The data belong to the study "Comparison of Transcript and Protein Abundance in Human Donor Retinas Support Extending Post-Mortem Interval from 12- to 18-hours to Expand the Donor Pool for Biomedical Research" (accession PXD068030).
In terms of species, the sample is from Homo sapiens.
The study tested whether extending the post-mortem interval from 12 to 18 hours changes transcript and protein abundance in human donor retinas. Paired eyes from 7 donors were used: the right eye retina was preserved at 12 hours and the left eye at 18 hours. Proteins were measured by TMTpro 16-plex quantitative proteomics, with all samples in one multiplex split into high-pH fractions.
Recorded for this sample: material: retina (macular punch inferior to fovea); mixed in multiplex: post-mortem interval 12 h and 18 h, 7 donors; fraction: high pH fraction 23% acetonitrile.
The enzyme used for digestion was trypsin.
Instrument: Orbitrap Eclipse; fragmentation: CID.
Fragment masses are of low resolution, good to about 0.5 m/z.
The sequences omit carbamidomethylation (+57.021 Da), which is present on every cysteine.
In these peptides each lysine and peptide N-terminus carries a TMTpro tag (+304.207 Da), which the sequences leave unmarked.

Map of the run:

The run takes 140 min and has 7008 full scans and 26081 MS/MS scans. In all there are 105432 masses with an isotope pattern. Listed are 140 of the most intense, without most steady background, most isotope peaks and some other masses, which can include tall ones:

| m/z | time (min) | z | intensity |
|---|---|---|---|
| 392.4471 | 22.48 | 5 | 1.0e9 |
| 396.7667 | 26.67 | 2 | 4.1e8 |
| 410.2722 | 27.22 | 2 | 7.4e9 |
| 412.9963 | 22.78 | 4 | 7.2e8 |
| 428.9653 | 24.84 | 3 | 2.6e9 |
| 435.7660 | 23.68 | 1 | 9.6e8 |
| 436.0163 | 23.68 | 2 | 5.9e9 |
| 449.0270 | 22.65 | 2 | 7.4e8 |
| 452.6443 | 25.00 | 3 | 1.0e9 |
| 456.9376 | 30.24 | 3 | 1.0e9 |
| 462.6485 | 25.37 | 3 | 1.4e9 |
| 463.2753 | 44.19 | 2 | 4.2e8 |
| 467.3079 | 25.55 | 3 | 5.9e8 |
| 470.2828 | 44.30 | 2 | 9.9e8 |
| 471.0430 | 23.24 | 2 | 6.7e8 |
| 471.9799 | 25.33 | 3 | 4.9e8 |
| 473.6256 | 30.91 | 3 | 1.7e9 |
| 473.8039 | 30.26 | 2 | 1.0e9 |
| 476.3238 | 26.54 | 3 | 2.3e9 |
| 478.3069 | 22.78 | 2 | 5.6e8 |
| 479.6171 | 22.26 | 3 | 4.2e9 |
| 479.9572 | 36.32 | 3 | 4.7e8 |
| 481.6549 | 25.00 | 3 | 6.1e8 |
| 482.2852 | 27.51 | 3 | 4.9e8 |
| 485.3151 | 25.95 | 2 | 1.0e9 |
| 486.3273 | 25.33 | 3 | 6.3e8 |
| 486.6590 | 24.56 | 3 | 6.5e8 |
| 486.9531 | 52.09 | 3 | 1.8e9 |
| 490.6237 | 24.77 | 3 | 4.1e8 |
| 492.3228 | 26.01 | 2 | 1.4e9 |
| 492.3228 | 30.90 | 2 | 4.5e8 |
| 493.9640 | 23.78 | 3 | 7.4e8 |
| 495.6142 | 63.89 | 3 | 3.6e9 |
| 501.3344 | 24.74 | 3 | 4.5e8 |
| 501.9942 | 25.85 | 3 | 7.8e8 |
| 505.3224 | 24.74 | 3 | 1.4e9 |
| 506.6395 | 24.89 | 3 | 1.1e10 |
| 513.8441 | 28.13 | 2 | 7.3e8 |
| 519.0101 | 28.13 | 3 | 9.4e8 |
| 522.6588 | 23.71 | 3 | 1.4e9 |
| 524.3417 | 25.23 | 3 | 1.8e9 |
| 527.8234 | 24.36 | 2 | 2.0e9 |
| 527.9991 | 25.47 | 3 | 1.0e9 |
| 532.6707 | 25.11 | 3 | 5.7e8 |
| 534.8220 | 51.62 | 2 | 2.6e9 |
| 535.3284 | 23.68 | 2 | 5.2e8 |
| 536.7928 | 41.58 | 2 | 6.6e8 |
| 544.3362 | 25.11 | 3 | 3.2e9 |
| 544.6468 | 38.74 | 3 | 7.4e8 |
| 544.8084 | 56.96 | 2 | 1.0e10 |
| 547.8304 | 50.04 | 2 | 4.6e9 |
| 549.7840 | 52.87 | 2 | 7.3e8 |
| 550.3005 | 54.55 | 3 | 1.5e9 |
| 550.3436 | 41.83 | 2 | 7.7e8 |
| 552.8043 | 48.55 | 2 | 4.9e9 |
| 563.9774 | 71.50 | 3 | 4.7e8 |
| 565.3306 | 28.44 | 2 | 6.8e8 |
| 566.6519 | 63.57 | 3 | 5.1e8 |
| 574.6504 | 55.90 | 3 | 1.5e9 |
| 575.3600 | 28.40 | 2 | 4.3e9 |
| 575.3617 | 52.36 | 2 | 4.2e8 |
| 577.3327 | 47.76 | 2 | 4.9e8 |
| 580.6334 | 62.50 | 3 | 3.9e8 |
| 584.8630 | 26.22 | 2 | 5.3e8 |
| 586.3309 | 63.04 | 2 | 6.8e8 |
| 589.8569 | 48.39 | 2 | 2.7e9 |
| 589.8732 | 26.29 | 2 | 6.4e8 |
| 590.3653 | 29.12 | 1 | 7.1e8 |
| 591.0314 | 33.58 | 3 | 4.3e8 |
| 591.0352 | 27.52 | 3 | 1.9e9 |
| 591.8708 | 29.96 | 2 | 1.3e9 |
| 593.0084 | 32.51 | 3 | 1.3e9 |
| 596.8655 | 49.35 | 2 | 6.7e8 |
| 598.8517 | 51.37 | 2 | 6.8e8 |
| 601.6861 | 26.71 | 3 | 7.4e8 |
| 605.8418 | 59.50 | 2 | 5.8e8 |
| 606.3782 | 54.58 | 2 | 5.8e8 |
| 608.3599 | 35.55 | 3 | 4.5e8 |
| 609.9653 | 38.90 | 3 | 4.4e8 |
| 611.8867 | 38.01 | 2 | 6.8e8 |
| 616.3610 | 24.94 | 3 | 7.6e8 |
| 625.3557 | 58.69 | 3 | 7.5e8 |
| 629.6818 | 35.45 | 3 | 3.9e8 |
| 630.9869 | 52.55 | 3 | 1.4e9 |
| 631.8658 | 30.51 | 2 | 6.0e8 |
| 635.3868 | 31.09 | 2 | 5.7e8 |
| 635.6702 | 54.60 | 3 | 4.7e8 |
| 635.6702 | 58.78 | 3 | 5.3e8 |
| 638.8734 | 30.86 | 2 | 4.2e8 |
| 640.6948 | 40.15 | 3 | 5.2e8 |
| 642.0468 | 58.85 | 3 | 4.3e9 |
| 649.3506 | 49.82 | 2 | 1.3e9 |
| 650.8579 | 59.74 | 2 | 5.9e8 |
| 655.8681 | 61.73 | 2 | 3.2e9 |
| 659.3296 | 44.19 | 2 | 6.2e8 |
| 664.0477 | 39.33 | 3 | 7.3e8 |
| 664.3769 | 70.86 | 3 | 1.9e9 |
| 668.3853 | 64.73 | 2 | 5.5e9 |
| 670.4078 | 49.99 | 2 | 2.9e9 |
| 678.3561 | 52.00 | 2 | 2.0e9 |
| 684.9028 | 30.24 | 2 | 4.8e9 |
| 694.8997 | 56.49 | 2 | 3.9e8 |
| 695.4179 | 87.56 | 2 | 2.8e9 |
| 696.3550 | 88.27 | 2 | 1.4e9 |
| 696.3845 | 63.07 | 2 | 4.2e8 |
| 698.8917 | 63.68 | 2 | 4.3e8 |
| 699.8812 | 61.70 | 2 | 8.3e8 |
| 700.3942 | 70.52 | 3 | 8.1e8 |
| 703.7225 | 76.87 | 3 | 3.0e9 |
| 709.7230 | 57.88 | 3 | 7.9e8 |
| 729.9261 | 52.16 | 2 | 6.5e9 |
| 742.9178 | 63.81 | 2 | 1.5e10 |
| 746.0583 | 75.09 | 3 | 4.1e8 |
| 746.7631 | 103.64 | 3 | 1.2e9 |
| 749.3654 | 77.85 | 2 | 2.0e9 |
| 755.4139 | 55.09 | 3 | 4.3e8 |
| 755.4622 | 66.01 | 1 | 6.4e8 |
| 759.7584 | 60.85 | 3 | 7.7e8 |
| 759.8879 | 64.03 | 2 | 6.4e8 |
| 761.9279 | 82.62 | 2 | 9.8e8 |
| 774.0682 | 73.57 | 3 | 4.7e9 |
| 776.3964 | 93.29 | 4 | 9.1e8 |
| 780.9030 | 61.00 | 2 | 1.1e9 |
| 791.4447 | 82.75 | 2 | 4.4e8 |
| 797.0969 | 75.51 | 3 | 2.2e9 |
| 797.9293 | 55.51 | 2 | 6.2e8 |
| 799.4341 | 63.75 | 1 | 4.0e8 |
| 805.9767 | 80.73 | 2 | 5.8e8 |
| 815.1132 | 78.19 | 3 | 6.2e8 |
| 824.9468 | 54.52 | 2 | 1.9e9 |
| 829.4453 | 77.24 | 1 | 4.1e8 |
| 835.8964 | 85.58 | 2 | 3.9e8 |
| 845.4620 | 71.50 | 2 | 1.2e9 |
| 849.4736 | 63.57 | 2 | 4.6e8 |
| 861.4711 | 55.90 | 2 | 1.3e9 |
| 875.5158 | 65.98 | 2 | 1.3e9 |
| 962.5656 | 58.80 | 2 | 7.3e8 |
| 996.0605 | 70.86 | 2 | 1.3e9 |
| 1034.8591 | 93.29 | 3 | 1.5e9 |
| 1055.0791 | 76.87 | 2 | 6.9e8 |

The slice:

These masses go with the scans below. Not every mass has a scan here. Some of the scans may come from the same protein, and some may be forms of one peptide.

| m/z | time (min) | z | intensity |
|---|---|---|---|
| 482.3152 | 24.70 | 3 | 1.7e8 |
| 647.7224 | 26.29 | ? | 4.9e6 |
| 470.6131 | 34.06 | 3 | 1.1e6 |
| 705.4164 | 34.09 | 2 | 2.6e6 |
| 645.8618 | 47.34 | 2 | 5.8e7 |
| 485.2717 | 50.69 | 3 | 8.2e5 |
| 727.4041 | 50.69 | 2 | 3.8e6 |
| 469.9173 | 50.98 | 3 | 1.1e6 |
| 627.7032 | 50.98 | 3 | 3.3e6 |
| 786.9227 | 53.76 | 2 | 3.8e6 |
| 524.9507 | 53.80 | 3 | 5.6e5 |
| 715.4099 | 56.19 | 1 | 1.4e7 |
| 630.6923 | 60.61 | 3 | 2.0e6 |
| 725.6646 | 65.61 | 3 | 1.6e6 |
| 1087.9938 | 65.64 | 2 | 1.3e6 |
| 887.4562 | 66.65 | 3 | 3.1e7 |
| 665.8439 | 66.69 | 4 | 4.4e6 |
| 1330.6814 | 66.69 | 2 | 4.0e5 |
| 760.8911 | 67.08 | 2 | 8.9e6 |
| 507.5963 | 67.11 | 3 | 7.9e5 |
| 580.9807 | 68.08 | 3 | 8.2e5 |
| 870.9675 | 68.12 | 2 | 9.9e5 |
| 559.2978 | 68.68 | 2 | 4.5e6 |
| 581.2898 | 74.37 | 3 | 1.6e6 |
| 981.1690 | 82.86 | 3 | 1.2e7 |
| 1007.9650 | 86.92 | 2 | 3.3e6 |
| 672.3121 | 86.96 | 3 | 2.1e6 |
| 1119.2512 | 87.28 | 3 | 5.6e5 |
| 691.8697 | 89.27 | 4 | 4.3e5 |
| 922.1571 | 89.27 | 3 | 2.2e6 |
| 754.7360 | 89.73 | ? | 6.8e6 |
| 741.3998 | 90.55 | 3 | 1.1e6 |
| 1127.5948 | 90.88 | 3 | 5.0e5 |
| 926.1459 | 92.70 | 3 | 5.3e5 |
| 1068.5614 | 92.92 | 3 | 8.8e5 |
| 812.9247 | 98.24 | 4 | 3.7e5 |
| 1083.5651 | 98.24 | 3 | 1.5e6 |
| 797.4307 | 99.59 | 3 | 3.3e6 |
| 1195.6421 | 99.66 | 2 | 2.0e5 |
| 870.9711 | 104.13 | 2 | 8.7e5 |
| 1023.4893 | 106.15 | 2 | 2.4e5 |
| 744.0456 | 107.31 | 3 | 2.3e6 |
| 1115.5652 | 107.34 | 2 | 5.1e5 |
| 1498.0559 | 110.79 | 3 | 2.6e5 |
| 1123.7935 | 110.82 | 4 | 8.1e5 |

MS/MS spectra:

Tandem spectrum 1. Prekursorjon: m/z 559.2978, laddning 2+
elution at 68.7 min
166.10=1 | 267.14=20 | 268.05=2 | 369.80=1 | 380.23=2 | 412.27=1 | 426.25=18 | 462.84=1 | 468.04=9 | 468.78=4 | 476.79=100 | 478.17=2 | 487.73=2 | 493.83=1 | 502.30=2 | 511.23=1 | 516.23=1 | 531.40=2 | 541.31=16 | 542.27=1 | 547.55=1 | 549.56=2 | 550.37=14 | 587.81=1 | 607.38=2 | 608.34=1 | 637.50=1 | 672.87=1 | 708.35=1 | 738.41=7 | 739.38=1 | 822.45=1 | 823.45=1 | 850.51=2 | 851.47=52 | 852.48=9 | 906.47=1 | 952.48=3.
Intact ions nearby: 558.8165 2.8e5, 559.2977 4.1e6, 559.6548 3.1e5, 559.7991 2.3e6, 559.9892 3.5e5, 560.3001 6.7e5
Leading candidate: SSQMITF
Reliability: near certain, 98%
Also possible: nothing close
From: Phosphopentomutase (PGM2, Q96G03)
Peaks accounted for: 166.10 -> y1, 267.14 -> y2, 380.23 -> y3, 738.41 -> b4, 851.47 -> b5, 952.48 -> b6, 550.37 -> prec-H2O²⁺, 739.38 -> b4 M+1, 852.48 -> b5 M+1

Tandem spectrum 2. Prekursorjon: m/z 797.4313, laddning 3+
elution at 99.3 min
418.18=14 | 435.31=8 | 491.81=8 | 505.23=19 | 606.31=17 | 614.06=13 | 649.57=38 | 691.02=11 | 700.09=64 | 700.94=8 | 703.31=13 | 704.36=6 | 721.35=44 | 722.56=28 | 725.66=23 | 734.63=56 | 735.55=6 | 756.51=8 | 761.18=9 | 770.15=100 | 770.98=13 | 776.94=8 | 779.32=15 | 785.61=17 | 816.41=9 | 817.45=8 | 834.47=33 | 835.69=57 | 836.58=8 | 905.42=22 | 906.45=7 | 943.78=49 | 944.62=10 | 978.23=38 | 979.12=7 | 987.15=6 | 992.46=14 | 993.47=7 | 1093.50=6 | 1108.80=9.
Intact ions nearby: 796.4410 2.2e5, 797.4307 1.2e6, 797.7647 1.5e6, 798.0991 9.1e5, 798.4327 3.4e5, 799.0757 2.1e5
Leading candidate: APGIILLDEATSALDTSNER
Reliability: near certain, 99%
Also possible: nothing close
From: ATP-binding cassette sub-family B member 6 (ABCB6, Q9NP58)
Peaks accounted for: 418.18 -> y3, 505.23 -> y4, 606.31 -> y5, 721.35 -> y6, 834.47 -> y7, 905.42 -> y8, 992.46 -> y9, 1093.50 -> y10, 761.18 -> y14²⁺, 756.51 -> b5, 435.31 -> b6²⁺, 491.81 -> b7²⁺, 614.06 -> b9²⁺, 649.57 -> b10²⁺, 700.09 -> b11²⁺, 779.32 -> b13²⁺, 835.69 -> b14²⁺, 943.78 -> b16²⁺, 987.15 -> b17²⁺, 1108.80 -> b19²⁺, 703.31 -> y6-H2O, 816.41 -> y7-H2O, 691.02 -> b11-H2O²⁺, 734.63 -> b12-H2O²⁺, 770.15 -> b13-H2O²⁺, 978.23 -> b17-H2O²⁺, 906.45 -> y8 M+1, 993.47 -> y9 M+1

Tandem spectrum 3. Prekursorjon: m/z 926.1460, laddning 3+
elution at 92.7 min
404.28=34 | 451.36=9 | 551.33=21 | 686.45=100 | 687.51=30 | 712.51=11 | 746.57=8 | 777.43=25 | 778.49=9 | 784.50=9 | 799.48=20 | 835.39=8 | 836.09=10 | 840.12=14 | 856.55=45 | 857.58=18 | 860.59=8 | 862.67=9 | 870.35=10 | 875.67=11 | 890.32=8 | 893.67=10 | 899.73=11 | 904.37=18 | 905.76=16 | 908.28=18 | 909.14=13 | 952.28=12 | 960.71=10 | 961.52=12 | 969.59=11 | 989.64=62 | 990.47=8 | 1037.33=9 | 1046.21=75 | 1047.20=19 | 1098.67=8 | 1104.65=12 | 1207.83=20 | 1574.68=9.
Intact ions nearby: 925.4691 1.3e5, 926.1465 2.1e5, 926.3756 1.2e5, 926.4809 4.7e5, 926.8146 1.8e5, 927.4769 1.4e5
Leading candidate: VFPEPTESGDEGEELGLPLLSTR
Reliability: very likely, 90%
Also possible: nothing close
From: Telomerase Cajal body protein 1 (WRAP53, Q9BUR4)
Peaks accounted for: 686.45 -> y6, 799.48 -> y7, 856.55 -> y8, 969.59 -> y9, 1098.67 -> y10, 404.28 -> b1, 551.33 -> b2, 777.43 -> b4, 840.12 -> b13²⁺, 904.37 -> b14²⁺, 989.64 -> b16²⁺, 1046.21 -> b17²⁺, 1207.83 -> b20²⁺, 784.50 -> y15-H2O²⁺, 952.28 -> y18²⁺ or b15-H2O²⁺, 1104.65 -> b7 or y21-H2O²⁺, 687.51 -> y6 M+1, 778.49 -> b4 M+1, 857.58 -> y8 M+1

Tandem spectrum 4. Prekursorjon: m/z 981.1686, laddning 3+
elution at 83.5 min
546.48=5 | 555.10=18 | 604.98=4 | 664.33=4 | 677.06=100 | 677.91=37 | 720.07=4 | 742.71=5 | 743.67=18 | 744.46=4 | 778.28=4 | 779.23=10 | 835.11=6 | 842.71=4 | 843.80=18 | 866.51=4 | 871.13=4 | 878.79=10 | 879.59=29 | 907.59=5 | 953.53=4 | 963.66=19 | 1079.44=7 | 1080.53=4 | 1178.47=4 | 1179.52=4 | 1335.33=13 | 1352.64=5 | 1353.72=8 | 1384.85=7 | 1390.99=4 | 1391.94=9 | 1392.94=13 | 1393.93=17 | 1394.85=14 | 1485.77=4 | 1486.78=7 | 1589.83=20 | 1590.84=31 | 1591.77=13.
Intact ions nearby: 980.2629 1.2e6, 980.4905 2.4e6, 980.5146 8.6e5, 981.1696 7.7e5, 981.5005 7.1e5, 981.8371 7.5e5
Leading candidate: STEATLSFGYLDPFPPEERPEVR
Reliability: toss-up, 60%
Also possible: other (toss-up, 40%)
From: Contactin-1 (CNTN1, Q12860), if the peptide is right
Peaks accounted for: 555.10 -> y9²⁺, 1352.64 -> y11, 677.06 -> y11²⁺, 907.59 -> b6, 1589.83 -> b12, 843.80 -> b13²⁺, 835.11 -> b13-H2O²⁺, 879.59 -> a6

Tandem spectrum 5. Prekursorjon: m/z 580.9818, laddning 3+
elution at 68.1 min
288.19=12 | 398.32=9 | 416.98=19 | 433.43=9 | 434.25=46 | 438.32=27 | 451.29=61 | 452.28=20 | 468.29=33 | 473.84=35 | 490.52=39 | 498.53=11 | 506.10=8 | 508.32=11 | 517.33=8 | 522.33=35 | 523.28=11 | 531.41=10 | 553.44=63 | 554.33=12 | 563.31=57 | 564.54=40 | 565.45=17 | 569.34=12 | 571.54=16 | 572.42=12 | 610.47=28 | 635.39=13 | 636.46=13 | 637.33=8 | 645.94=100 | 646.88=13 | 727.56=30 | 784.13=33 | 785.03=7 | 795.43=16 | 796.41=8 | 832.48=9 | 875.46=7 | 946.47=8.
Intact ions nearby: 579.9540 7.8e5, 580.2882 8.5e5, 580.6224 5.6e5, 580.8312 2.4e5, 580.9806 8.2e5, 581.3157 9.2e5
Leading candidate: LVGDDAACIAYIR
Reliability: near certain, 99%
Also possible: nothing close
From: Calcium/calmodulin-dependent protein kinase type II subunit delta (CAMK2D, Q13557)
Peaks accounted for: 288.19 -> y2, 451.29 -> y3, 522.33 -> y4, 635.39 -> y5, 795.43 -> y6, 398.32 -> y6²⁺, 517.33 -> b2, 875.46 -> b6, 438.32 -> b6²⁺, 946.47 -> b7, 473.84 -> b7²⁺, 610.47 -> b9²⁺, 645.94 -> b10²⁺, 727.56 -> b11²⁺, 784.13 -> b12²⁺, 452.28 -> y3 M+1, 523.28 -> y4 M+1, 796.41 -> y6 M+1

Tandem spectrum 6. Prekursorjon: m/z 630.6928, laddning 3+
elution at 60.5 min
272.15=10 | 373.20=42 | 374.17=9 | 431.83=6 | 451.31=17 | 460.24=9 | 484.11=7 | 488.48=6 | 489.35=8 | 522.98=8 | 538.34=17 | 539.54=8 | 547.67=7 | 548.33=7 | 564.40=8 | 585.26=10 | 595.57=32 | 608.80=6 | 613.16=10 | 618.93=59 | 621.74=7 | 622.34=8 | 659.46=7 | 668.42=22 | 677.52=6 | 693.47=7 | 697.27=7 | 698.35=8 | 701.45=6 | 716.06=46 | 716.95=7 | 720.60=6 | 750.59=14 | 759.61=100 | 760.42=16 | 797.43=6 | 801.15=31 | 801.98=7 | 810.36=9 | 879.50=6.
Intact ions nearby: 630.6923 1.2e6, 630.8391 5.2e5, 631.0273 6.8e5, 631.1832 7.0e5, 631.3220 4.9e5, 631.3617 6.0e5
Leading candidate: QTNTIIDVQISTPR
Reliability: likely, 80%
Also possible: other (long shot, 20%)
From: Vascular endothelial growth factor receptor 1 (FLT1, P17948), if the peptide is right
Peaks accounted for: 272.15 -> y2, 373.20 -> y3, 460.24 -> y4, 701.45 -> y6, 595.57 -> b8²⁺, 659.46 -> b9²⁺, 716.06 -> b10²⁺, 759.61 -> b11²⁺, 810.36 -> b12²⁺, 750.59 -> b11-H2O²⁺, 801.15 -> b12-H2O²⁺, 613.16 -> y11-H2O²⁺ or y11-NH3²⁺, 374.17 -> y3 M+1

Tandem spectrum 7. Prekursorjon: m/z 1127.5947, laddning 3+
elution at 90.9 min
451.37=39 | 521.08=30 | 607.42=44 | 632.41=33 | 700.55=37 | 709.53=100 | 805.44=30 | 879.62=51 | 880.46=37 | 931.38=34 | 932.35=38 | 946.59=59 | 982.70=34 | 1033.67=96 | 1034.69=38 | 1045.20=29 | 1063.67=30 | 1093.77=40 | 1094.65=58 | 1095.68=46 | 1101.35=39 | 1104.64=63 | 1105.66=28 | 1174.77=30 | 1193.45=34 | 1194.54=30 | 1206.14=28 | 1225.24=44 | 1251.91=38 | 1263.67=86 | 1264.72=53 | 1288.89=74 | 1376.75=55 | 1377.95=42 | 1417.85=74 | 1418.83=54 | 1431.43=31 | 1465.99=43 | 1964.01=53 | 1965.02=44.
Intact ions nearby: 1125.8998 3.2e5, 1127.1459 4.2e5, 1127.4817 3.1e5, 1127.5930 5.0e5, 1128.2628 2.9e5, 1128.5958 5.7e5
Leading candidate: GDGPYSLVAVIN[Deamidated]SAQDAPSEAPTEVGVK
Reliability: toss-up, 55%
Also possible: GDGPYSLVAVINSAQ[Deamidated]DAPSEAPTEVGVK (long shot, 15%); other (long shot, 30%)
The peaks do not settle the modification site.
From: Contactin-1 (CNTN1, Q12860), if the peptide is right
Peaks accounted for (first sequence): 451.37 -> y1, 607.42 -> y3, 1033.67 -> y7, 1104.64 -> y8, 1417.85 -> y11, 709.53 -> y11²⁺, 1263.67 -> b10, 1376.75 -> b11, 1964.01 -> b17, 982.70 -> b17²⁺, 1174.77 -> b21²⁺, 1465.99 -> b27²⁺, 1034.69 -> y7 M+1, 1105.66 -> y8 M+1, 1264.72 -> b10 M+1, 1377.95 -> b11 M+1, 1418.83 -> y11 M+1, 1965.02 -> b17 M+1

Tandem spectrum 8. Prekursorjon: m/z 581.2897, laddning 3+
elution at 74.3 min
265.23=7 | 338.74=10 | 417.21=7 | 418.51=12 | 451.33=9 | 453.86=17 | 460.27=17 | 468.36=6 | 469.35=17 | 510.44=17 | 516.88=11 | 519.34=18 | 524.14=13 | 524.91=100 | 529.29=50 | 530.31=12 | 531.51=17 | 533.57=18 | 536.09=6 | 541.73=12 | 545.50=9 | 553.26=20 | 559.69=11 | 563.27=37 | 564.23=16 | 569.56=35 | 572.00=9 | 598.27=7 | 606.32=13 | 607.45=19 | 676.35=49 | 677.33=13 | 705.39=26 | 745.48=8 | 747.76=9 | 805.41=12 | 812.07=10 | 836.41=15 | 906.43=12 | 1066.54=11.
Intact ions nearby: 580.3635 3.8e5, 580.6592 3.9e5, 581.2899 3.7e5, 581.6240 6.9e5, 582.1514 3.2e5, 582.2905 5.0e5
Leading candidate: WDVMTEFPQER
Reliability: near certain, 99%
Also possible: nothing close
From: Kelch-like protein 41 (KLHL41, O60662)
Peaks accounted for: 529.29 -> y4, 265.23 -> y4²⁺, 676.35 -> y5, 338.74 -> y5²⁺, 805.41 -> y6, 906.43 -> y7, 453.86 -> y7²⁺, 519.34 -> y8²⁺, 606.32 -> b2, 705.39 -> b3, 836.41 -> b4, 469.35 -> b5²⁺, 1066.54 -> b6, 607.45 -> b7²⁺, 510.44 -> y8-H2O²⁺, 460.27 -> b5-H2O²⁺, 524.91 -> b6-H2O²⁺, 598.27 -> b7-H2O²⁺, 530.31 -> y4 M+1, 677.33 -> y5 M+1

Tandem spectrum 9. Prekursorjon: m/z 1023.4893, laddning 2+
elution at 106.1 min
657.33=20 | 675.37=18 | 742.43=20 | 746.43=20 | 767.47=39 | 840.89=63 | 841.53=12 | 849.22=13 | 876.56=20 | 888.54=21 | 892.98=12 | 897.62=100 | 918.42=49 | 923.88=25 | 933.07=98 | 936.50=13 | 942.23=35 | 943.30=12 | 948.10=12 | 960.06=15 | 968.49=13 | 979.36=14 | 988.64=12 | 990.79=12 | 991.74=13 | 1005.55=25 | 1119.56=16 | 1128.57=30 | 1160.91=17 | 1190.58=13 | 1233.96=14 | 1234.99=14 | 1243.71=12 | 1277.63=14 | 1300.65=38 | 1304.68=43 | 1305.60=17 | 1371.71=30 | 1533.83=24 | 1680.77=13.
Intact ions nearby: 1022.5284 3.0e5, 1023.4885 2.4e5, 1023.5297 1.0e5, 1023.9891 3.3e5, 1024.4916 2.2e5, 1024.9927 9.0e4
Leading candidate: no reliable match

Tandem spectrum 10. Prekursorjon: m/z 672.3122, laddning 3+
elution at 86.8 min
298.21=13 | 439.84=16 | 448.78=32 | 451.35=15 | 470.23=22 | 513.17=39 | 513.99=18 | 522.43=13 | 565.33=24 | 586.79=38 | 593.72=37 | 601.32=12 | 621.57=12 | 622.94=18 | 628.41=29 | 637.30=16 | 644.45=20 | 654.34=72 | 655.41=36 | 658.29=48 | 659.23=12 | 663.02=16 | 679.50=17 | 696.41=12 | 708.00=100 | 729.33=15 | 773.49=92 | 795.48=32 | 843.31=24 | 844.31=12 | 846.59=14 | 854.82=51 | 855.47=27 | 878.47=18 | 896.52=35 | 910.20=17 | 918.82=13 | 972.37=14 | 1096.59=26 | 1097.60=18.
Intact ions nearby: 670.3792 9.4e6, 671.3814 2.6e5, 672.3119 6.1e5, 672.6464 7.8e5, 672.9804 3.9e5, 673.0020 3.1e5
Leading candidate: LYDVTFENAGMYQC
Reliability: near certain, 99%
Also possible: nothing close
From: Contactin-1 (CNTN1, Q12860)
Peaks accounted for: 470.23 -> y3, 601.32 -> y4, 658.29 -> y5, 729.33 -> y6, 843.31 -> y7, 972.37 -> y8, 696.41 -> b3, 795.48 -> b4, 896.52 -> b5, 448.78 -> b5²⁺, 522.43 -> b6²⁺, 586.79 -> b7²⁺, 679.50 -> b9²⁺, 708.00 -> b10²⁺, 773.49 -> b11²⁺, 854.82 -> b12²⁺, 918.82 -> b13²⁺, 878.47 -> b5-H2O, 910.20 -> b13-H2O²⁺, 659.23 -> y5 M+1, 844.31 -> y7 M+1

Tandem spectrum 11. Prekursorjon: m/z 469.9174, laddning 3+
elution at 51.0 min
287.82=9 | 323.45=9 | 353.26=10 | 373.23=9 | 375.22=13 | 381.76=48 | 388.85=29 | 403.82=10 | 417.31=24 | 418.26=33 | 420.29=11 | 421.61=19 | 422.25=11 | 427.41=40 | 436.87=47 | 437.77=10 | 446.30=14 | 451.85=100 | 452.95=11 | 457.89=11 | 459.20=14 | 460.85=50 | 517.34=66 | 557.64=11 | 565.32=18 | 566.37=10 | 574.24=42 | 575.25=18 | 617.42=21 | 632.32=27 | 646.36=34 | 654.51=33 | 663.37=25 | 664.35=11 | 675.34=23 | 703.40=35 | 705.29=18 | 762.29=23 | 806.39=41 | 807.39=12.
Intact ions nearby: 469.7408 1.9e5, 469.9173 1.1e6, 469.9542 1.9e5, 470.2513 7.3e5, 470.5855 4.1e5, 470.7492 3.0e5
Leading candidate: LVEGMDFHR
Reliability: near certain, 99%
Also possible: nothing close
From: Calcium/calmodulin-dependent protein kinase type II subunit delta (CAMK2D, Q13557) (or a close relative)
Peaks accounted for: 459.20 -> y3, 574.24 -> y4, 287.82 -> y4²⁺, 705.29 -> y5, 353.26 -> y5²⁺, 762.29 -> y6, 381.76 -> y6²⁺, 446.30 -> y7²⁺, 418.26 -> b1, 517.34 -> b2, 646.36 -> b3, 703.40 -> b4, 617.42 -> b8²⁺, 575.25 -> y4 M+1

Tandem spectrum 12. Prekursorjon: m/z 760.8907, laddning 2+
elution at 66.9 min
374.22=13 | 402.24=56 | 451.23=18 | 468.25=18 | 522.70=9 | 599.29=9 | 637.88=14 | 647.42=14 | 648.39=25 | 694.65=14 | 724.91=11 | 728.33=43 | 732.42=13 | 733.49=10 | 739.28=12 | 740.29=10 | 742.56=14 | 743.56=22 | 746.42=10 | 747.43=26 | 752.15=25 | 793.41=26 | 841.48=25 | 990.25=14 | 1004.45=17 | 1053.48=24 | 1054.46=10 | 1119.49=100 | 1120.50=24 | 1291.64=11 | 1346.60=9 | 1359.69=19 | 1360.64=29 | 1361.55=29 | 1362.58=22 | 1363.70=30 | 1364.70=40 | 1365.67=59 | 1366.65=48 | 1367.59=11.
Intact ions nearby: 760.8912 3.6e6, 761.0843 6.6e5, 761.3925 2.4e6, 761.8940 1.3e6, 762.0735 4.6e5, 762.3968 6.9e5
Leading candidate: YMELYDLNR
Reliability: near certain, 99%
Also possible: nothing close
From: BBSome complex member BBS2 (BBS2, Q9BXC9)
Peaks accounted for: 402.24 -> y3, 793.41 -> y6, 1053.48 -> y8, 468.25 -> b1, 599.29 -> b2, 728.33 -> b3, 841.48 -> b4, 1004.45 -> b5, 1119.49 -> b6, 1346.60 -> b8, 752.15 -> prec-H2O²⁺, 1054.46 -> y8 M+1, 1120.50 -> b6 M+1

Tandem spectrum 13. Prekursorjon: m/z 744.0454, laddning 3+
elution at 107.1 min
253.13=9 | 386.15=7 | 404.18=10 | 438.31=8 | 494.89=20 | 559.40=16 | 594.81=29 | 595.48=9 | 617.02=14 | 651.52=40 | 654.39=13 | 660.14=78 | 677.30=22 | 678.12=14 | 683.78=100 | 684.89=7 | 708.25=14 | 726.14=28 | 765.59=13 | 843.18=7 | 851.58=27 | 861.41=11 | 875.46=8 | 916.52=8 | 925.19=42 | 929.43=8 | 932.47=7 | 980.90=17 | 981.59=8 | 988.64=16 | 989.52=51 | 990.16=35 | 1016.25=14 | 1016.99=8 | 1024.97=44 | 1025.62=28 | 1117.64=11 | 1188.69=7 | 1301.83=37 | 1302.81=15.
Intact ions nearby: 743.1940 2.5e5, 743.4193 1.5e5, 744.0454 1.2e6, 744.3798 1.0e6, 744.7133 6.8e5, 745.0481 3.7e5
Leading candidate: VTEQLIEAINNGDFEAY
Reliability: very likely, 90%
Also possible: nothing close
From: Calcium/calmodulin-dependent protein kinase type II subunit delta (CAMK2D, Q13557)
Peaks accounted for: 253.13 -> y2, 929.43 -> y8, 404.18 -> b1, 875.46 -> b5, 438.31 -> b5²⁺, 988.64 -> b6, 494.89 -> b6²⁺, 1117.64 -> b7, 559.40 -> b7²⁺, 1188.69 -> b8, 594.81 -> b8²⁺, 1301.83 -> b9, 651.52 -> b9²⁺, 708.25 -> b10²⁺, 765.59 -> b11²⁺, 851.58 -> b13²⁺, 925.19 -> b14²⁺, 989.52 -> b15²⁺, 1024.97 -> b16²⁺, 1016.25 -> b16-H2O²⁺, 1302.81 -> b9 M+1

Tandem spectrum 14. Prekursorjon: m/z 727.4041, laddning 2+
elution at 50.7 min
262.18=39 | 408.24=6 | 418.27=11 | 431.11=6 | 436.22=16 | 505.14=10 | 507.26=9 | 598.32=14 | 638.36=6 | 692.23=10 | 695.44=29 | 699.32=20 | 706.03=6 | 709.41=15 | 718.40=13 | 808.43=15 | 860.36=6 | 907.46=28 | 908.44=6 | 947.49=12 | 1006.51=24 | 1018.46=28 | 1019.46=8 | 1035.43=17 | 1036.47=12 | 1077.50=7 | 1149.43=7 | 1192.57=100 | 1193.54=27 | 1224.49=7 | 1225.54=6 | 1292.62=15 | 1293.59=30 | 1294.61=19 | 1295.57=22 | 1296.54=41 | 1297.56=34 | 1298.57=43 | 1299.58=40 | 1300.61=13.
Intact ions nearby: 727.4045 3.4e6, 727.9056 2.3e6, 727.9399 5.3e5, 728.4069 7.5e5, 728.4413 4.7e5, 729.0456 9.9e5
Leading candidate: MASTLVVADSR
Reliability: near certain, 99%
Also possible: nothing close
From: Vascular endothelial growth factor receptor 1 (FLT1, P17948)
Peaks accounted for: 262.18 -> y2, 860.36 -> y8, 947.49 -> y9, 1018.46 -> y10, 436.22 -> b1, 507.26 -> b2, 695.44 -> b4, 808.43 -> b5, 907.46 -> b6, 1006.51 -> b7, 1077.50 -> b8, 1192.57 -> b9, 431.11 -> y4-NH3, 408.24 -> a1, 718.40 -> prec-H2O²⁺, 908.44 -> b6 M+1, 1019.46 -> y10 M+1, 1193.54 -> b9 M+1

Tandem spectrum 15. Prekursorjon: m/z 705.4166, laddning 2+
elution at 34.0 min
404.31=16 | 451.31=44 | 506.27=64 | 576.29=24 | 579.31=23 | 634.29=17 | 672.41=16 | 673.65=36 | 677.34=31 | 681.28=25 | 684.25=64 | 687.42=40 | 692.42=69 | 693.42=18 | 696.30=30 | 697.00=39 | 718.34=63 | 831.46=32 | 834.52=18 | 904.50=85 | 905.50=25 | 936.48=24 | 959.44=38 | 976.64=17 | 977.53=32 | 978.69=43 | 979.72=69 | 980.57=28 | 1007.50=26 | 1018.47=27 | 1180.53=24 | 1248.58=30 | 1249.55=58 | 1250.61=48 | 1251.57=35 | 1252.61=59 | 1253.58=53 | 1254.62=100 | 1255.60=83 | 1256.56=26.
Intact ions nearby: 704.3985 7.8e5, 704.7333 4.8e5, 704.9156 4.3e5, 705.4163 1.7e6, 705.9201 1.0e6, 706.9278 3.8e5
Leading candidate: SNPDLQK
Reliability: near certain, 99%
Also possible: nothing close
From: Kelch-like protein 41 (KLHL41, O60662)
Peaks accounted for: 451.31 -> y1, 579.31 -> y2, 692.42 -> y3, 404.31 -> y4²⁺, 904.50 -> y5, 1018.47 -> y6, 506.27 -> b2, 718.34 -> b4, 831.46 -> b5, 959.44 -> b6, 696.30 -> prec-H2O²⁺, 693.42 -> y3 M+1, 905.50 -> y5 M+1

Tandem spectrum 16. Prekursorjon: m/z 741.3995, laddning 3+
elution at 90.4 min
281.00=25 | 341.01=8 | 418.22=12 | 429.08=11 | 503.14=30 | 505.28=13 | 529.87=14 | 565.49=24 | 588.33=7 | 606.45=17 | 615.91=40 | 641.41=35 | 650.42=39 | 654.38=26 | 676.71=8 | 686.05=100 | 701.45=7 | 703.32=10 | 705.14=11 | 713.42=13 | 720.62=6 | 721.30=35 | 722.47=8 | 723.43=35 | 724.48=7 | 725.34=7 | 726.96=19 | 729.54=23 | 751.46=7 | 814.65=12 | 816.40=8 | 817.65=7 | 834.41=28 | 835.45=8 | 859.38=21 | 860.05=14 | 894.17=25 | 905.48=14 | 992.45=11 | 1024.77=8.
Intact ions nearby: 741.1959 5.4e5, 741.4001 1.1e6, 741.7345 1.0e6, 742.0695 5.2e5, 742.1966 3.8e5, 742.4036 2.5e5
Compared with scan 2, the neutral mass is about 168.10 Da lighter. Recurring here: that scan's y3, y4, y5, y6, y7, y8 and y9. Moved by the same mass, divided by the ion's charge: scan 2's b9²⁺ to 529.87 (b7²⁺ here), b10²⁺ to 565.49 (b8²⁺ here), b11²⁺ to 615.91 (b9²⁺ here), b14²⁺ to 751.46 (b12²⁺ here), b16²⁺ to 859.38 (b14²⁺ here).
Leading candidate: GIILLDEATSALDTSNER
Reliability: near certain, 99%
Also possible: nothing close
From: ATP-binding cassette sub-family B member 6 (ABCB6, Q9NP58)
Peaks accounted for: 418.22 -> y3, 505.28 -> y4, 606.45 -> y5, 721.30 -> y6, 834.41 -> y7, 905.48 -> y8, 992.45 -> y9, 705.14 -> y13²⁺, 701.45 -> b4, 814.65 -> b5, 529.87 -> b7²⁺, 565.49 -> b8²⁺, 615.91 -> b9²⁺, 751.46 -> b12²⁺, 859.38 -> b14²⁺, 1024.77 -> b17²⁺, 703.32 -> y6-H2O, 816.40 -> y7-H2O, 650.42 -> b10-H2O²⁺, 686.05 -> b11-H2O²⁺, 894.17 -> b15-H2O²⁺, 722.47 -> y6 M+1, 835.45 -> y7 M+1

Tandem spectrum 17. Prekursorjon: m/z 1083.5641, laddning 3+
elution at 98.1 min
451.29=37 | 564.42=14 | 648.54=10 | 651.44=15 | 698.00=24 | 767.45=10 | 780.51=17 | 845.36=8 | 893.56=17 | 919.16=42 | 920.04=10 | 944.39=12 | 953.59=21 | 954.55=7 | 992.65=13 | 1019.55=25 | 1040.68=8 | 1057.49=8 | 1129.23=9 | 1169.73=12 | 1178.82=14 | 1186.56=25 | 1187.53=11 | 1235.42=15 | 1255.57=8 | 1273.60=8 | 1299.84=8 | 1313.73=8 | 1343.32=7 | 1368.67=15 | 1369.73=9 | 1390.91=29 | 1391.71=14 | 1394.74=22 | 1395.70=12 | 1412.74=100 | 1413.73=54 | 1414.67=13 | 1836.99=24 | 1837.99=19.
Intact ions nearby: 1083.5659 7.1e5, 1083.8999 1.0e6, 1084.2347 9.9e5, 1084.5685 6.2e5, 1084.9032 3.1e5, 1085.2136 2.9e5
Leading candidate: YADISVSEGSVPESADMDVVLESLK
Reliability: near certain, 99%
Also possible: nothing close
From: Chaperone Ric-8A (RIC8A, Q9NPQ8)
Peaks accounted for: 451.29 -> y1, 564.42 -> y2, 651.44 -> y3, 780.51 -> y4, 893.56 -> y5, 992.65 -> y6, 1836.99 -> y14, 919.16 -> y14²⁺, 767.45 -> b4, 953.59 -> b6, 1313.73 -> b10, 1412.74 -> b11, 1129.23 -> b19²⁺, 1178.82 -> b20²⁺, 1235.42 -> b21²⁺, 1299.84 -> b22²⁺, 1343.32 -> b23²⁺, 1394.74 -> b11-H2O, 1169.73 -> b20-H2O²⁺ or b8, 954.55 -> b6 M+1, 1395.70 -> b11-H2O M+1, 1413.73 -> b11 M+1, 1837.99 -> y14 M+1

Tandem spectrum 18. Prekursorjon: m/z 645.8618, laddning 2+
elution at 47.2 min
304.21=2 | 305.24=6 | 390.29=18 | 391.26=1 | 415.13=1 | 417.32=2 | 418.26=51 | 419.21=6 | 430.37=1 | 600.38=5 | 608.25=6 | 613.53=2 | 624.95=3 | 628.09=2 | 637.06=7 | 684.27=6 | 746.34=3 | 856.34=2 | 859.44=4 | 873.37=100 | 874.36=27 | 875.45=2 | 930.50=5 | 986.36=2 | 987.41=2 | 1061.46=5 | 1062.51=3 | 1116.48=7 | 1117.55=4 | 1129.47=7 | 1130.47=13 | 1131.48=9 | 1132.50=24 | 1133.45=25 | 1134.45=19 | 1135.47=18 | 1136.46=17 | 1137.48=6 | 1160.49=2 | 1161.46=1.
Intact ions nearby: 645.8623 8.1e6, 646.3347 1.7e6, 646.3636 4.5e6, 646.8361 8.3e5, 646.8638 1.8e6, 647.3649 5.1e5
Leading candidate: IPACIAGER
Reliability: near certain, 99%
Also possible: nothing close
From: Neutrophil defensin 3 (DEFA3, P59666) (or a close relative)
Peaks accounted for: 304.21 -> y2, 873.37 -> y8, 418.26 -> b1, 746.34 -> b4, 859.44 -> b5, 930.50 -> b6, 1116.48 -> b8, 415.13 -> y4-NH3, 856.34 -> y8-NH3, 390.29 -> a1, 419.21 -> b1 M+1, 874.36 -> y8 M+1, 1117.55 -> b8 M+1

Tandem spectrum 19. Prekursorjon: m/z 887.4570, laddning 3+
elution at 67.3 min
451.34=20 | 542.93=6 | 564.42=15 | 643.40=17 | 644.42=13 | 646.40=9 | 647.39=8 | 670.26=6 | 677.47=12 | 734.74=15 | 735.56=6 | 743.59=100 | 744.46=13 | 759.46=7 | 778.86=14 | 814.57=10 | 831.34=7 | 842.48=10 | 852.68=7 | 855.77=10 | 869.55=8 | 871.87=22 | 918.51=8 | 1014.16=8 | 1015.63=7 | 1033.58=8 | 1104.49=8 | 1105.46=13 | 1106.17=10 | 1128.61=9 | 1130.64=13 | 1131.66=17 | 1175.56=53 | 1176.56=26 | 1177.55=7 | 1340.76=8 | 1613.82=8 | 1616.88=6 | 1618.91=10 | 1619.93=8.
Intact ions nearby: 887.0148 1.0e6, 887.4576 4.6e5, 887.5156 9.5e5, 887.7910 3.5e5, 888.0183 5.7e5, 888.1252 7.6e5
Leading candidate: YYAELCAPPGNSDPEQLK
Reliability: near certain, 99%
Also possible: nothing close
From: Phosphopentomutase (PGM2, Q96G03)
Peaks accounted for: 451.34 -> y1, 564.42 -> y2, 918.51 -> y5, 1033.58 -> y6, 646.40 -> y9²⁺, 743.59 -> y11²⁺, 778.86 -> y12²⁺, 831.34 -> b4, 1104.49 -> b6, 1175.56 -> b7, 814.57 -> b12²⁺, 871.87 -> b13²⁺, 1105.46 -> b17²⁺, 1176.56 -> b7 M+1

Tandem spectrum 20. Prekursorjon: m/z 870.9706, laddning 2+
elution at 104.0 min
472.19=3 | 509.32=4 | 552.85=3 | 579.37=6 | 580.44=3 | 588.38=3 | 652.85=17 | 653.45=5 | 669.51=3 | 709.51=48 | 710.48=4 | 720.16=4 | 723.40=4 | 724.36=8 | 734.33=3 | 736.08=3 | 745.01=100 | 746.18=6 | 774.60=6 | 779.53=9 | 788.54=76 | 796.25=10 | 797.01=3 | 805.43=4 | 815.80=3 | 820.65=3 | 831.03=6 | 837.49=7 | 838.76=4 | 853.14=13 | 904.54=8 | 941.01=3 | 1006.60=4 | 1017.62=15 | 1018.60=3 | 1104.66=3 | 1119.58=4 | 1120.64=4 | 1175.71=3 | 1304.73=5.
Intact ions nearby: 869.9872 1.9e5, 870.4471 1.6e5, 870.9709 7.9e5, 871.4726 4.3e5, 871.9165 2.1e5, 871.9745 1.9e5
Leading candidate: DGVSAAVISAELASF
Reliability: very likely, 90%
Also possible: nothing close
From: Phosphopentomutase (PGM2, Q96G03)
Peaks accounted for: 724.36 -> y7, 837.49 -> y8, 734.33 -> b5, 805.43 -> b6, 904.54 -> b7, 1017.62 -> b8, 1104.66 -> b9, 1175.71 -> b10, 1304.73 -> b11, 1018.60 -> b8 M+1

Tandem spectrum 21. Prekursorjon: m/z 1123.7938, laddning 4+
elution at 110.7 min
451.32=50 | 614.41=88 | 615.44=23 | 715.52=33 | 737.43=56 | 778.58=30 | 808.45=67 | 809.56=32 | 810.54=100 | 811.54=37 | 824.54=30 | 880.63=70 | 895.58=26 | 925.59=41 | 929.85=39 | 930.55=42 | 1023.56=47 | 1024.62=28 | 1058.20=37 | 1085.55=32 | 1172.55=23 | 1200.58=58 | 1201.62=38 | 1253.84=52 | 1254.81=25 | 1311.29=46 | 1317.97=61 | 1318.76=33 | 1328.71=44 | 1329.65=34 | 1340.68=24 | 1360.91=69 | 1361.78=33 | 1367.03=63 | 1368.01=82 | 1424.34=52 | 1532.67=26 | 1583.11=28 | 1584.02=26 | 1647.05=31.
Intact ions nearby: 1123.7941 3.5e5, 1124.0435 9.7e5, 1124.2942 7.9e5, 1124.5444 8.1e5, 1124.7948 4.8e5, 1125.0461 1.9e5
Leading candidate: DGFIASQGDGSCFIVQQDLDYVTELTGADCDPVYK
Reliability: very likely, 90%
Also possible: nothing close
From: Proteasomal ATPase-associated factor 1 (PAAF1, Q9BRP4)
Peaks accounted for: 451.32 -> y1, 614.41 -> y2, 810.54 -> y4, 925.59 -> y5, 1085.55 -> y6, 1200.58 -> y7, 1328.71 -> y9, 715.52 -> y10²⁺, 1253.84 -> y19²⁺, 1317.97 -> y20²⁺, 1367.03 -> y21²⁺, 737.43 -> b4, 808.45 -> b5, 895.58 -> b6, 1023.56 -> b7, 1058.20 -> b17²⁺, 1172.55 -> b19²⁺, 1311.29 -> b21²⁺, 1360.91 -> b22²⁺, 1532.67 -> b25²⁺, 1583.11 -> b26²⁺, 1647.05 -> b28²⁺, 615.44 -> y2 M+1, 809.56 -> b5 M+1, 811.54 -> y4 M+1, 1024.62 -> b7 M+1, 1201.62 -> y7 M+1, 1329.65 -> y9 M+1

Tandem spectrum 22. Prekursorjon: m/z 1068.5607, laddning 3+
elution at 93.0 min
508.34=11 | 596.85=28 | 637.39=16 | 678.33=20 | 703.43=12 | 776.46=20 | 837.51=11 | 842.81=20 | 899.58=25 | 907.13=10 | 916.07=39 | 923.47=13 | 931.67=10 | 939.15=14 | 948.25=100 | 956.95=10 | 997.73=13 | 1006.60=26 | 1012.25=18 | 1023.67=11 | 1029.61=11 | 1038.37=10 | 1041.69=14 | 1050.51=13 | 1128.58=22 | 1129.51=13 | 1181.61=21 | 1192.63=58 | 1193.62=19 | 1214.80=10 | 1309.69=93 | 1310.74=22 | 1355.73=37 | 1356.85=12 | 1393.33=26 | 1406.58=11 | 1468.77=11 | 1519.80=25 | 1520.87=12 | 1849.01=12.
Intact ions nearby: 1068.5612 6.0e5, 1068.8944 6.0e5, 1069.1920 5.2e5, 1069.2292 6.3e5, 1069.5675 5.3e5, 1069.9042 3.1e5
Leading candidate: GFGPIFEEQPIN[Deamidated]TIYPEESLEGK
Reliability: very likely, 90%
Also possible: nothing close
From: Contactin-1 (CNTN1, Q12860)
Peaks accounted for: 508.34 -> y2, 637.39 -> y3, 837.51 -> y5, 1192.63 -> y8, 596.85 -> y8²⁺, 1355.73 -> y9, 678.33 -> y9²⁺, 1468.77 -> y10, 842.81 -> y12²⁺, 899.58 -> y13²⁺, 948.25 -> y14²⁺, 1012.25 -> y15²⁺, 1214.80 -> y18²⁺, 776.46 -> b5, 923.47 -> b6, 1181.61 -> b8, 1309.69 -> b9, 1406.58 -> b10, 1519.80 -> b11, 1849.01 -> b14, 1006.60 -> b15²⁺, 939.15 -> y14-H2O²⁺, 916.07 -> b14-H2O²⁺, 997.73 -> b15-H2O²⁺, 1193.62 -> y8 M+1, 1310.74 -> b9 M+1, 1356.85 -> y9 M+1, 1520.87 -> b11 M+1

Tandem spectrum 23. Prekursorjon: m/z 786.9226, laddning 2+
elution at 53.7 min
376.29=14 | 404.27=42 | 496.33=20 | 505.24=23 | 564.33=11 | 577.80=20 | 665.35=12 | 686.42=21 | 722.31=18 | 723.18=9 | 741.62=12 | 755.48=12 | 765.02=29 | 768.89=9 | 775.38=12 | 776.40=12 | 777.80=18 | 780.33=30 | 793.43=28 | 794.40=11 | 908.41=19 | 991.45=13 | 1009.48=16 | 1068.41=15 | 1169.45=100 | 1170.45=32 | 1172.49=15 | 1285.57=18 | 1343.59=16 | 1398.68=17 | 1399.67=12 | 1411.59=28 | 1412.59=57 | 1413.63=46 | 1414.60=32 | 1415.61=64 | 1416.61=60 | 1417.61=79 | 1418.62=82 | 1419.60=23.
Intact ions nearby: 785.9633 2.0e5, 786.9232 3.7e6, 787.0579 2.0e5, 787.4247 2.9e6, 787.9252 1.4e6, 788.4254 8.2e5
Leading candidate: VTCDQTYLLR
Reliability: near certain, 99%
Also possible: nothing close
From: LanC-like protein 2 (LANCL2, Q9NS86)
Peaks accounted for: 564.33 -> y4, 793.43 -> y6, 1068.41 -> y8, 1169.45 -> y9, 404.27 -> b1, 505.24 -> b2, 780.33 -> b4, 1009.48 -> b6, 1172.49 -> b7, 1285.57 -> b8, 1398.68 -> b9, 775.38 -> y6-H2O, 776.40 -> y6-NH3, 991.45 -> b6-H2O, 376.29 -> a1, 665.35 -> b3 or y5, 908.41 -> y7 or b5, 777.80 -> prec-H2O²⁺, 794.40 -> y6 M+1, 1170.45 -> y9 M+1, 1399.67 -> b9 M+1

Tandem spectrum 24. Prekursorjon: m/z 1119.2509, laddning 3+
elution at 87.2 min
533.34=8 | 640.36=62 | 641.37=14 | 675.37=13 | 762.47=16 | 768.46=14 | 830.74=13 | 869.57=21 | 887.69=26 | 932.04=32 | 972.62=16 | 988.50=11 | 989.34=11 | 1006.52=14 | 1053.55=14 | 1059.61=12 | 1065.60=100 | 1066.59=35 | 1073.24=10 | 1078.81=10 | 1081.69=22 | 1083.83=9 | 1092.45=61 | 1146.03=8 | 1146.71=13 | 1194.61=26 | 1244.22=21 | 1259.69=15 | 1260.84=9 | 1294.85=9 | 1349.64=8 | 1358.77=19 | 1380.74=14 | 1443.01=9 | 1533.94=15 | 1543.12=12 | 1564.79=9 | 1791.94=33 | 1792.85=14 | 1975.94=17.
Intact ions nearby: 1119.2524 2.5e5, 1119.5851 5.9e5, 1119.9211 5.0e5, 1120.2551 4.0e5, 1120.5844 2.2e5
Leading candidate: EIQSPLSSICDGSIALDAEPVTQPASLPR
Reliability: very likely, 90%
Also possible: nothing close
From: WD repeat and coiled-coil-containing protein (WDCP, Q9H6R7)
Peaks accounted for: 640.36 -> y6, 768.46 -> y7, 869.57 -> y8, 1065.60 -> y10, 533.34 -> y10²⁺, 1380.74 -> y13, 1564.79 -> y15, 675.37 -> b3, 762.47 -> b4, 972.62 -> b6, 1059.61 -> b7, 1146.71 -> b8, 1259.69 -> b9, 1791.94 -> b14, 932.04 -> b15²⁺, 1975.94 -> b16, 988.50 -> b16²⁺, 1081.69 -> b18²⁺, 1146.03 -> b19²⁺, 1244.22 -> b21²⁺, 1294.85 -> b22²⁺, 1358.77 -> b23²⁺, 1443.01 -> b25²⁺, 1543.12 -> b27²⁺, 887.69 -> b14-H2O²⁺, 1349.64 -> b23-H2O²⁺, 1533.94 -> b27-H2O²⁺, 1194.61 -> y11 or b20²⁺, 641.37 -> y6 M+1, 1066.59 -> y10 M+1, 1260.84 -> b9 M+1, 1792.85 -> b14 M+1

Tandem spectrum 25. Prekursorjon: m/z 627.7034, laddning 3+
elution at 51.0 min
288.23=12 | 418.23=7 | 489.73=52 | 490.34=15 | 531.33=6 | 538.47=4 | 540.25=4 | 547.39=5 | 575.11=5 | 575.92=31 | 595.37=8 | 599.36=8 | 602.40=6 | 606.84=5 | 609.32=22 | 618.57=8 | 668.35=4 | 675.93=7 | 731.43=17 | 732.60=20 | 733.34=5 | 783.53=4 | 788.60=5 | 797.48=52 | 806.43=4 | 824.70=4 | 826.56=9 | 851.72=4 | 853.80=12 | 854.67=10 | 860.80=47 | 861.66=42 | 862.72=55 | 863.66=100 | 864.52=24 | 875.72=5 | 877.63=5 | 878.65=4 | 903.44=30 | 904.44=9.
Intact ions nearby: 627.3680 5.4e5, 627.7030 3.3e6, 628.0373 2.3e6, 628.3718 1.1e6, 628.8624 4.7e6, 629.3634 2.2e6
Leading candidate: LIAEGN[Deamidated]KEELR
Reliability: near certain, 99%
Also possible: nothing close
From: Phosphopentomutase (PGM2, Q96G03)
Peaks accounted for: 288.23 -> y2, 489.73 -> y5²⁺, 547.39 -> y6²⁺, 575.92 -> y7²⁺, 675.93 -> y9²⁺, 732.60 -> y10²⁺, 418.23 -> b1, 531.33 -> b2, 602.40 -> b3, 731.43 -> b4, 903.44 -> b6, 668.35 -> b7²⁺, 797.48 -> b9²⁺, 853.80 -> b10²⁺, 904.44 -> b6 M+1

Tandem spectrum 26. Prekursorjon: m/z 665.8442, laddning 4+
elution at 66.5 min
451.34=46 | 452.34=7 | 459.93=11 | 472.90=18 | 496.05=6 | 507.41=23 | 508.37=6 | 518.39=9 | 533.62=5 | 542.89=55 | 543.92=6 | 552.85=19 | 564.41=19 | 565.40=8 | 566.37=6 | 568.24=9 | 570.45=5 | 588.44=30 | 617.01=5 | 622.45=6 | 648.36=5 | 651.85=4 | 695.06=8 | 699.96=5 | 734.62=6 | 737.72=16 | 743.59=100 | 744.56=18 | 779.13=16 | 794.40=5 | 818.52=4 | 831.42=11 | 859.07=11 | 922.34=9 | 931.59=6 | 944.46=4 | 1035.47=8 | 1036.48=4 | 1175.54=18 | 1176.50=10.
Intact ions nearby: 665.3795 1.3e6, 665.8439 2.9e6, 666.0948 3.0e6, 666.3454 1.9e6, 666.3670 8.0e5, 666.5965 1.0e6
Same neutral mass as scan 19, in a different charge state. Shared peaks include that scan's b4, b7, y1, y2, y11²⁺ and y12²⁺.
Leading candidate: YYAELCAPPGNSDPEQLK
Reliability: very likely, 90%
Also possible: nothing close
From: Phosphopentomutase (PGM2, Q96G03)
Peaks accounted for: 451.34 -> y1, 564.41 -> y2, 459.93 -> y5²⁺, 695.06 -> y10²⁺, 743.59 -> y11²⁺, 779.13 -> y12²⁺, 859.07 -> y13²⁺, 831.42 -> b4, 944.46 -> b5, 472.90 -> b5²⁺, 552.85 -> b6²⁺, 1175.54 -> b7, 588.44 -> b7²⁺, 452.34 -> y1 M+1, 565.40 -> y2 M+1, 1176.50 -> b7 M+1

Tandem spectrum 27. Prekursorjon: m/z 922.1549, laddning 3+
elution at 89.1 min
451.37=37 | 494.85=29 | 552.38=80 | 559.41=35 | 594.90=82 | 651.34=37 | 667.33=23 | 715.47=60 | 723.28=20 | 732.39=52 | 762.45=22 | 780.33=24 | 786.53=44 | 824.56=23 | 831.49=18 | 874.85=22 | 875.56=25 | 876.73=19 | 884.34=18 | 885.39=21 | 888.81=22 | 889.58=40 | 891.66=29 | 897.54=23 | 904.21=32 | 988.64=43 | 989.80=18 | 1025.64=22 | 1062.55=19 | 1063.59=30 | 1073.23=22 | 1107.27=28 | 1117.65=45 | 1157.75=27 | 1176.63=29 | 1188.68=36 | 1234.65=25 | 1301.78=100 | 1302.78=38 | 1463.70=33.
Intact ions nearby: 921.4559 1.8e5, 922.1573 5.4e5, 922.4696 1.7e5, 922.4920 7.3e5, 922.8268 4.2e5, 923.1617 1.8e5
Relative to scan 13, the neutral mass is about 534.33 Da heavier. Shared peaks include that scan's b6, b6²⁺, b7, b7²⁺, b8, b8²⁺, b9 and b9²⁺. Shifted by that mass: that scan's y8 to 1463.70 (y10 here).
Leading candidate: VTEQLIEAINN[Deamidated]GDFEAYTK
Reliability: very likely, 90%
Also possible: VTEQLIEAIN[Deamidated]NGDFEAYTK (long shot, 10%)
The peaks do not settle the modification site.
From: Calcium/calmodulin-dependent protein kinase type II subunit delta (CAMK2D, Q13557)
Peaks accounted for (first sequence): 451.37 -> y1, 552.38 -> y2, 715.47 -> y3, 786.53 -> y4, 1062.55 -> y6, 1234.65 -> y8, 1463.70 -> y10, 732.39 -> y10²⁺, 824.56 -> y12²⁺, 888.81 -> y13²⁺, 762.45 -> b4, 875.56 -> b5, 988.64 -> b6, 494.85 -> b6²⁺, 1117.65 -> b7, 559.41 -> b7²⁺, 1188.68 -> b8, 594.90 -> b8²⁺, 1301.78 -> b9, 651.34 -> b9²⁺, 1025.64 -> b16²⁺, 1107.27 -> b17²⁺, 1157.75 -> b18²⁺, 897.54 -> y5-H2O, 989.80 -> b6 M+1, 1302.78 -> b9 M+1

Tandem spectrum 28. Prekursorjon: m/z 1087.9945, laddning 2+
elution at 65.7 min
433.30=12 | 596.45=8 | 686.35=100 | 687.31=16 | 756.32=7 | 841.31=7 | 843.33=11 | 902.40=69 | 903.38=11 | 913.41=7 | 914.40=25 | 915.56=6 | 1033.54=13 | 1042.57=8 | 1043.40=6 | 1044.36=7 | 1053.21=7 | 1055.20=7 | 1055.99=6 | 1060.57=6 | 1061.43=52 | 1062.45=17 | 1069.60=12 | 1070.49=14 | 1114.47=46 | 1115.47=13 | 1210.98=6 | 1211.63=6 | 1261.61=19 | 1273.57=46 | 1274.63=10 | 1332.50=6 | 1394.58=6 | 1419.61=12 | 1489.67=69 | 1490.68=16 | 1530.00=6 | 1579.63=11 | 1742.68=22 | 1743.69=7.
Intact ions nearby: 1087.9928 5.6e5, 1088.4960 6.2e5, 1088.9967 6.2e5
Leading candidate: QYCSAFPDTDGYFGSR
Reliability: near certain, 99%
Also possible: nothing close
From: mRNA (2'-O-methyladenosine-N(6)-)-methyltransferase (PCIF1, Q9H4Z3)
Peaks accounted for: 686.35 -> y6, 902.40 -> y8, 1114.47 -> y10, 1261.61 -> y11, 1332.50 -> y12, 1419.61 -> y13, 1579.63 -> y14, 1742.68 -> y15, 433.30 -> b1, 596.45 -> b2, 756.32 -> b3, 843.33 -> b4, 914.40 -> b5, 1061.43 -> b6, 1273.57 -> b8, 1489.67 -> b10, 1044.36 -> b6-NH3, 1033.54 -> a6, 687.31 -> y6 M+1, 903.38 -> y8 M+1, 915.56 -> b5 M+1, 1062.45 -> b6 M+1, 1115.47 -> y10 M+1, 1274.63 -> b8 M+1, 1490.68 -> b10 M+1, 1743.69 -> y15 M+1

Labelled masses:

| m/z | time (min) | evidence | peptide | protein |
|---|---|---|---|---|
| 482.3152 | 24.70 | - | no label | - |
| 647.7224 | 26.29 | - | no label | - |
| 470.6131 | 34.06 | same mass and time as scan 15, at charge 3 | SNPDLQK | KLHL41 |
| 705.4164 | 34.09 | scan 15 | SNPDLQK | KLHL41 |
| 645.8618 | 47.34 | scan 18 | IPACIAGER | DEFA3 (or a close relative) |
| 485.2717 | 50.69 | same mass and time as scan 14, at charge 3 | MASTLVVADSR | FLT1 |
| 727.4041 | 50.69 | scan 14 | MASTLVVADSR | FLT1 |
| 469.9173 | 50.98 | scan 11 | LVEGMDFHR | CAMK2D (or a close relative) |
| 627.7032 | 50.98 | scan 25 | LIAEGN[Deamidated]KEELR | PGM2 |
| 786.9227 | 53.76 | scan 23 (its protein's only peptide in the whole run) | VTCDQTYLLR | LANCL2 (rests on one peptide) |
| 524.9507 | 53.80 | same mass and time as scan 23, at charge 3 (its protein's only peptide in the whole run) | VTCDQTYLLR | LANCL2 (rests on one peptide) |
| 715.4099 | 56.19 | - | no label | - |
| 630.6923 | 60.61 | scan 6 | QTNTIIDVQISTPR (uncertain) | FLT1, if the peptide is right |
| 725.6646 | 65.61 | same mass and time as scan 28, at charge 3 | QYCSAFPDTDGYFGSR | PCIF1 |
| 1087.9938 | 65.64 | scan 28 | QYCSAFPDTDGYFGSR | PCIF1 |
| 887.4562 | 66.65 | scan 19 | YYAELCAPPGNSDPEQLK | PGM2 |
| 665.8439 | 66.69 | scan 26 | YYAELCAPPGNSDPEQLK | PGM2 |
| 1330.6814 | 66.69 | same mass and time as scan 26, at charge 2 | YYAELCAPPGNSDPEQLK | PGM2 |
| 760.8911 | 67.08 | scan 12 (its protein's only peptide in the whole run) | YMELYDLNR | BBS2 (rests on one peptide) |
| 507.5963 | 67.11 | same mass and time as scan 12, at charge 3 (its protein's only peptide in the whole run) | YMELYDLNR | BBS2 (rests on one peptide) |
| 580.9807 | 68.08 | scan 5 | LVGDDAACIAYIR | CAMK2D |
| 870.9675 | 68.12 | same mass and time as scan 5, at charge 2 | LVGDDAACIAYIR | CAMK2D |
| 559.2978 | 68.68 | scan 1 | SSQMITF | PGM2 |
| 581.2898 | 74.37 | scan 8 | WDVMTEFPQER | KLHL41 |
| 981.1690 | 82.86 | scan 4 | STEATLSFGYLDPFPPEERPEVR (uncertain) | CNTN1, if the peptide is right |
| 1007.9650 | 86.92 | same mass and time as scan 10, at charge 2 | LYDVTFENAGMYQC | CNTN1 |
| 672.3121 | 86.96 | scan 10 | LYDVTFENAGMYQC | CNTN1 |
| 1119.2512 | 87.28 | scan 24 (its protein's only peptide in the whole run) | EIQSPLSSICDGSIALDAEPVTQPASLPR | WDCP (rests on one peptide) |
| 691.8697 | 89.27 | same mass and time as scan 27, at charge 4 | VTEQLIEAINN[Deamidated]GDFEAYTK (site uncertain) | CAMK2D |
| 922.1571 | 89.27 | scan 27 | VTEQLIEAINN[Deamidated]GDFEAYTK (site uncertain) | CAMK2D |
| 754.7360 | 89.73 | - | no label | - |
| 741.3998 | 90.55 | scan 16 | GIILLDEATSALDTSNER | ABCB6 |
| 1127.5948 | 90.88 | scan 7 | GDGPYSLVAVIN[Deamidated]SAQDAPSEAPTEVGVK (uncertain) | CNTN1, if the peptide is right |
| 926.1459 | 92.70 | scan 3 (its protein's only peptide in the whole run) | VFPEPTESGDEGEELGLPLLSTR | WRAP53 (rests on one peptide) |
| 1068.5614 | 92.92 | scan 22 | GFGPIFEEQPIN[Deamidated]TIYPEESLEGK | CNTN1 |
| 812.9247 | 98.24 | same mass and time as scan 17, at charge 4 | YADISVSEGSVPESADMDVVLESLK | RIC8A |
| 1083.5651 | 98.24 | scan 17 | YADISVSEGSVPESADMDVVLESLK | RIC8A |
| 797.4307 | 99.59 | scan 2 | APGIILLDEATSALDTSNER | ABCB6 |
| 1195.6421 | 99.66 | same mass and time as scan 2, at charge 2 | APGIILLDEATSALDTSNER | ABCB6 |
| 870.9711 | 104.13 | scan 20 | DGVSAAVISAELASF | PGM2 |
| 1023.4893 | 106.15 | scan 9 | no label | - |
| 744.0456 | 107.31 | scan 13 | VTEQLIEAINNGDFEAY | CAMK2D |
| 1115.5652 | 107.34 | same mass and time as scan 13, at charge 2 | VTEQLIEAINNGDFEAY | CAMK2D |
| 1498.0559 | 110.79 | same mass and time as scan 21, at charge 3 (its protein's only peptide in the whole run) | DGFIASQGDGSCFIVQQDLDYVTELTGADCDPVYK | PAAF1 (rests on one peptide) |
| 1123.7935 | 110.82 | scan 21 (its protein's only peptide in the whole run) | DGFIASQGDGSCFIVQQDLDYVTELTGADCDPVYK | PAAF1 (rests on one peptide) |

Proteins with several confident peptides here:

- Scans 1, 19, 20, 25 and 26: 4 peptides of Phosphopentomutase (PGM2, Q96G03). These scans cover residues 38-48, 439-453, 541-547 and 568-585 of its 612 residues.
- Scans 2 and 16: 2 peptides of ATP-binding cassette sub-family B member 6 (ABCB6, Q9NP58). These scans cover residues 744-763 of its 842 residues.
- Scans 5, 11, 13 and 27: 4 peptides of Calcium/calmodulin-dependent protein kinase type II subunit delta (CAMK2D, Q13557). These scans cover residues 353-371, 388-396 and 421-433 of its 499 residues. 1 of the peptides could also come from a close relative.
- Scans 8 and 15: 2 peptides of Kelch-like protein 41 (KLHL41, O60662). These scans cover residues 244-250 and 522-532 of its 606 residues.
- Scans 10 and 22: 2 peptides of Contactin-1 (CNTN1, Q12860). These scans cover residues 38-60 and 378-391 of its 1018 residues. Scans 4 and 7 may belong here too.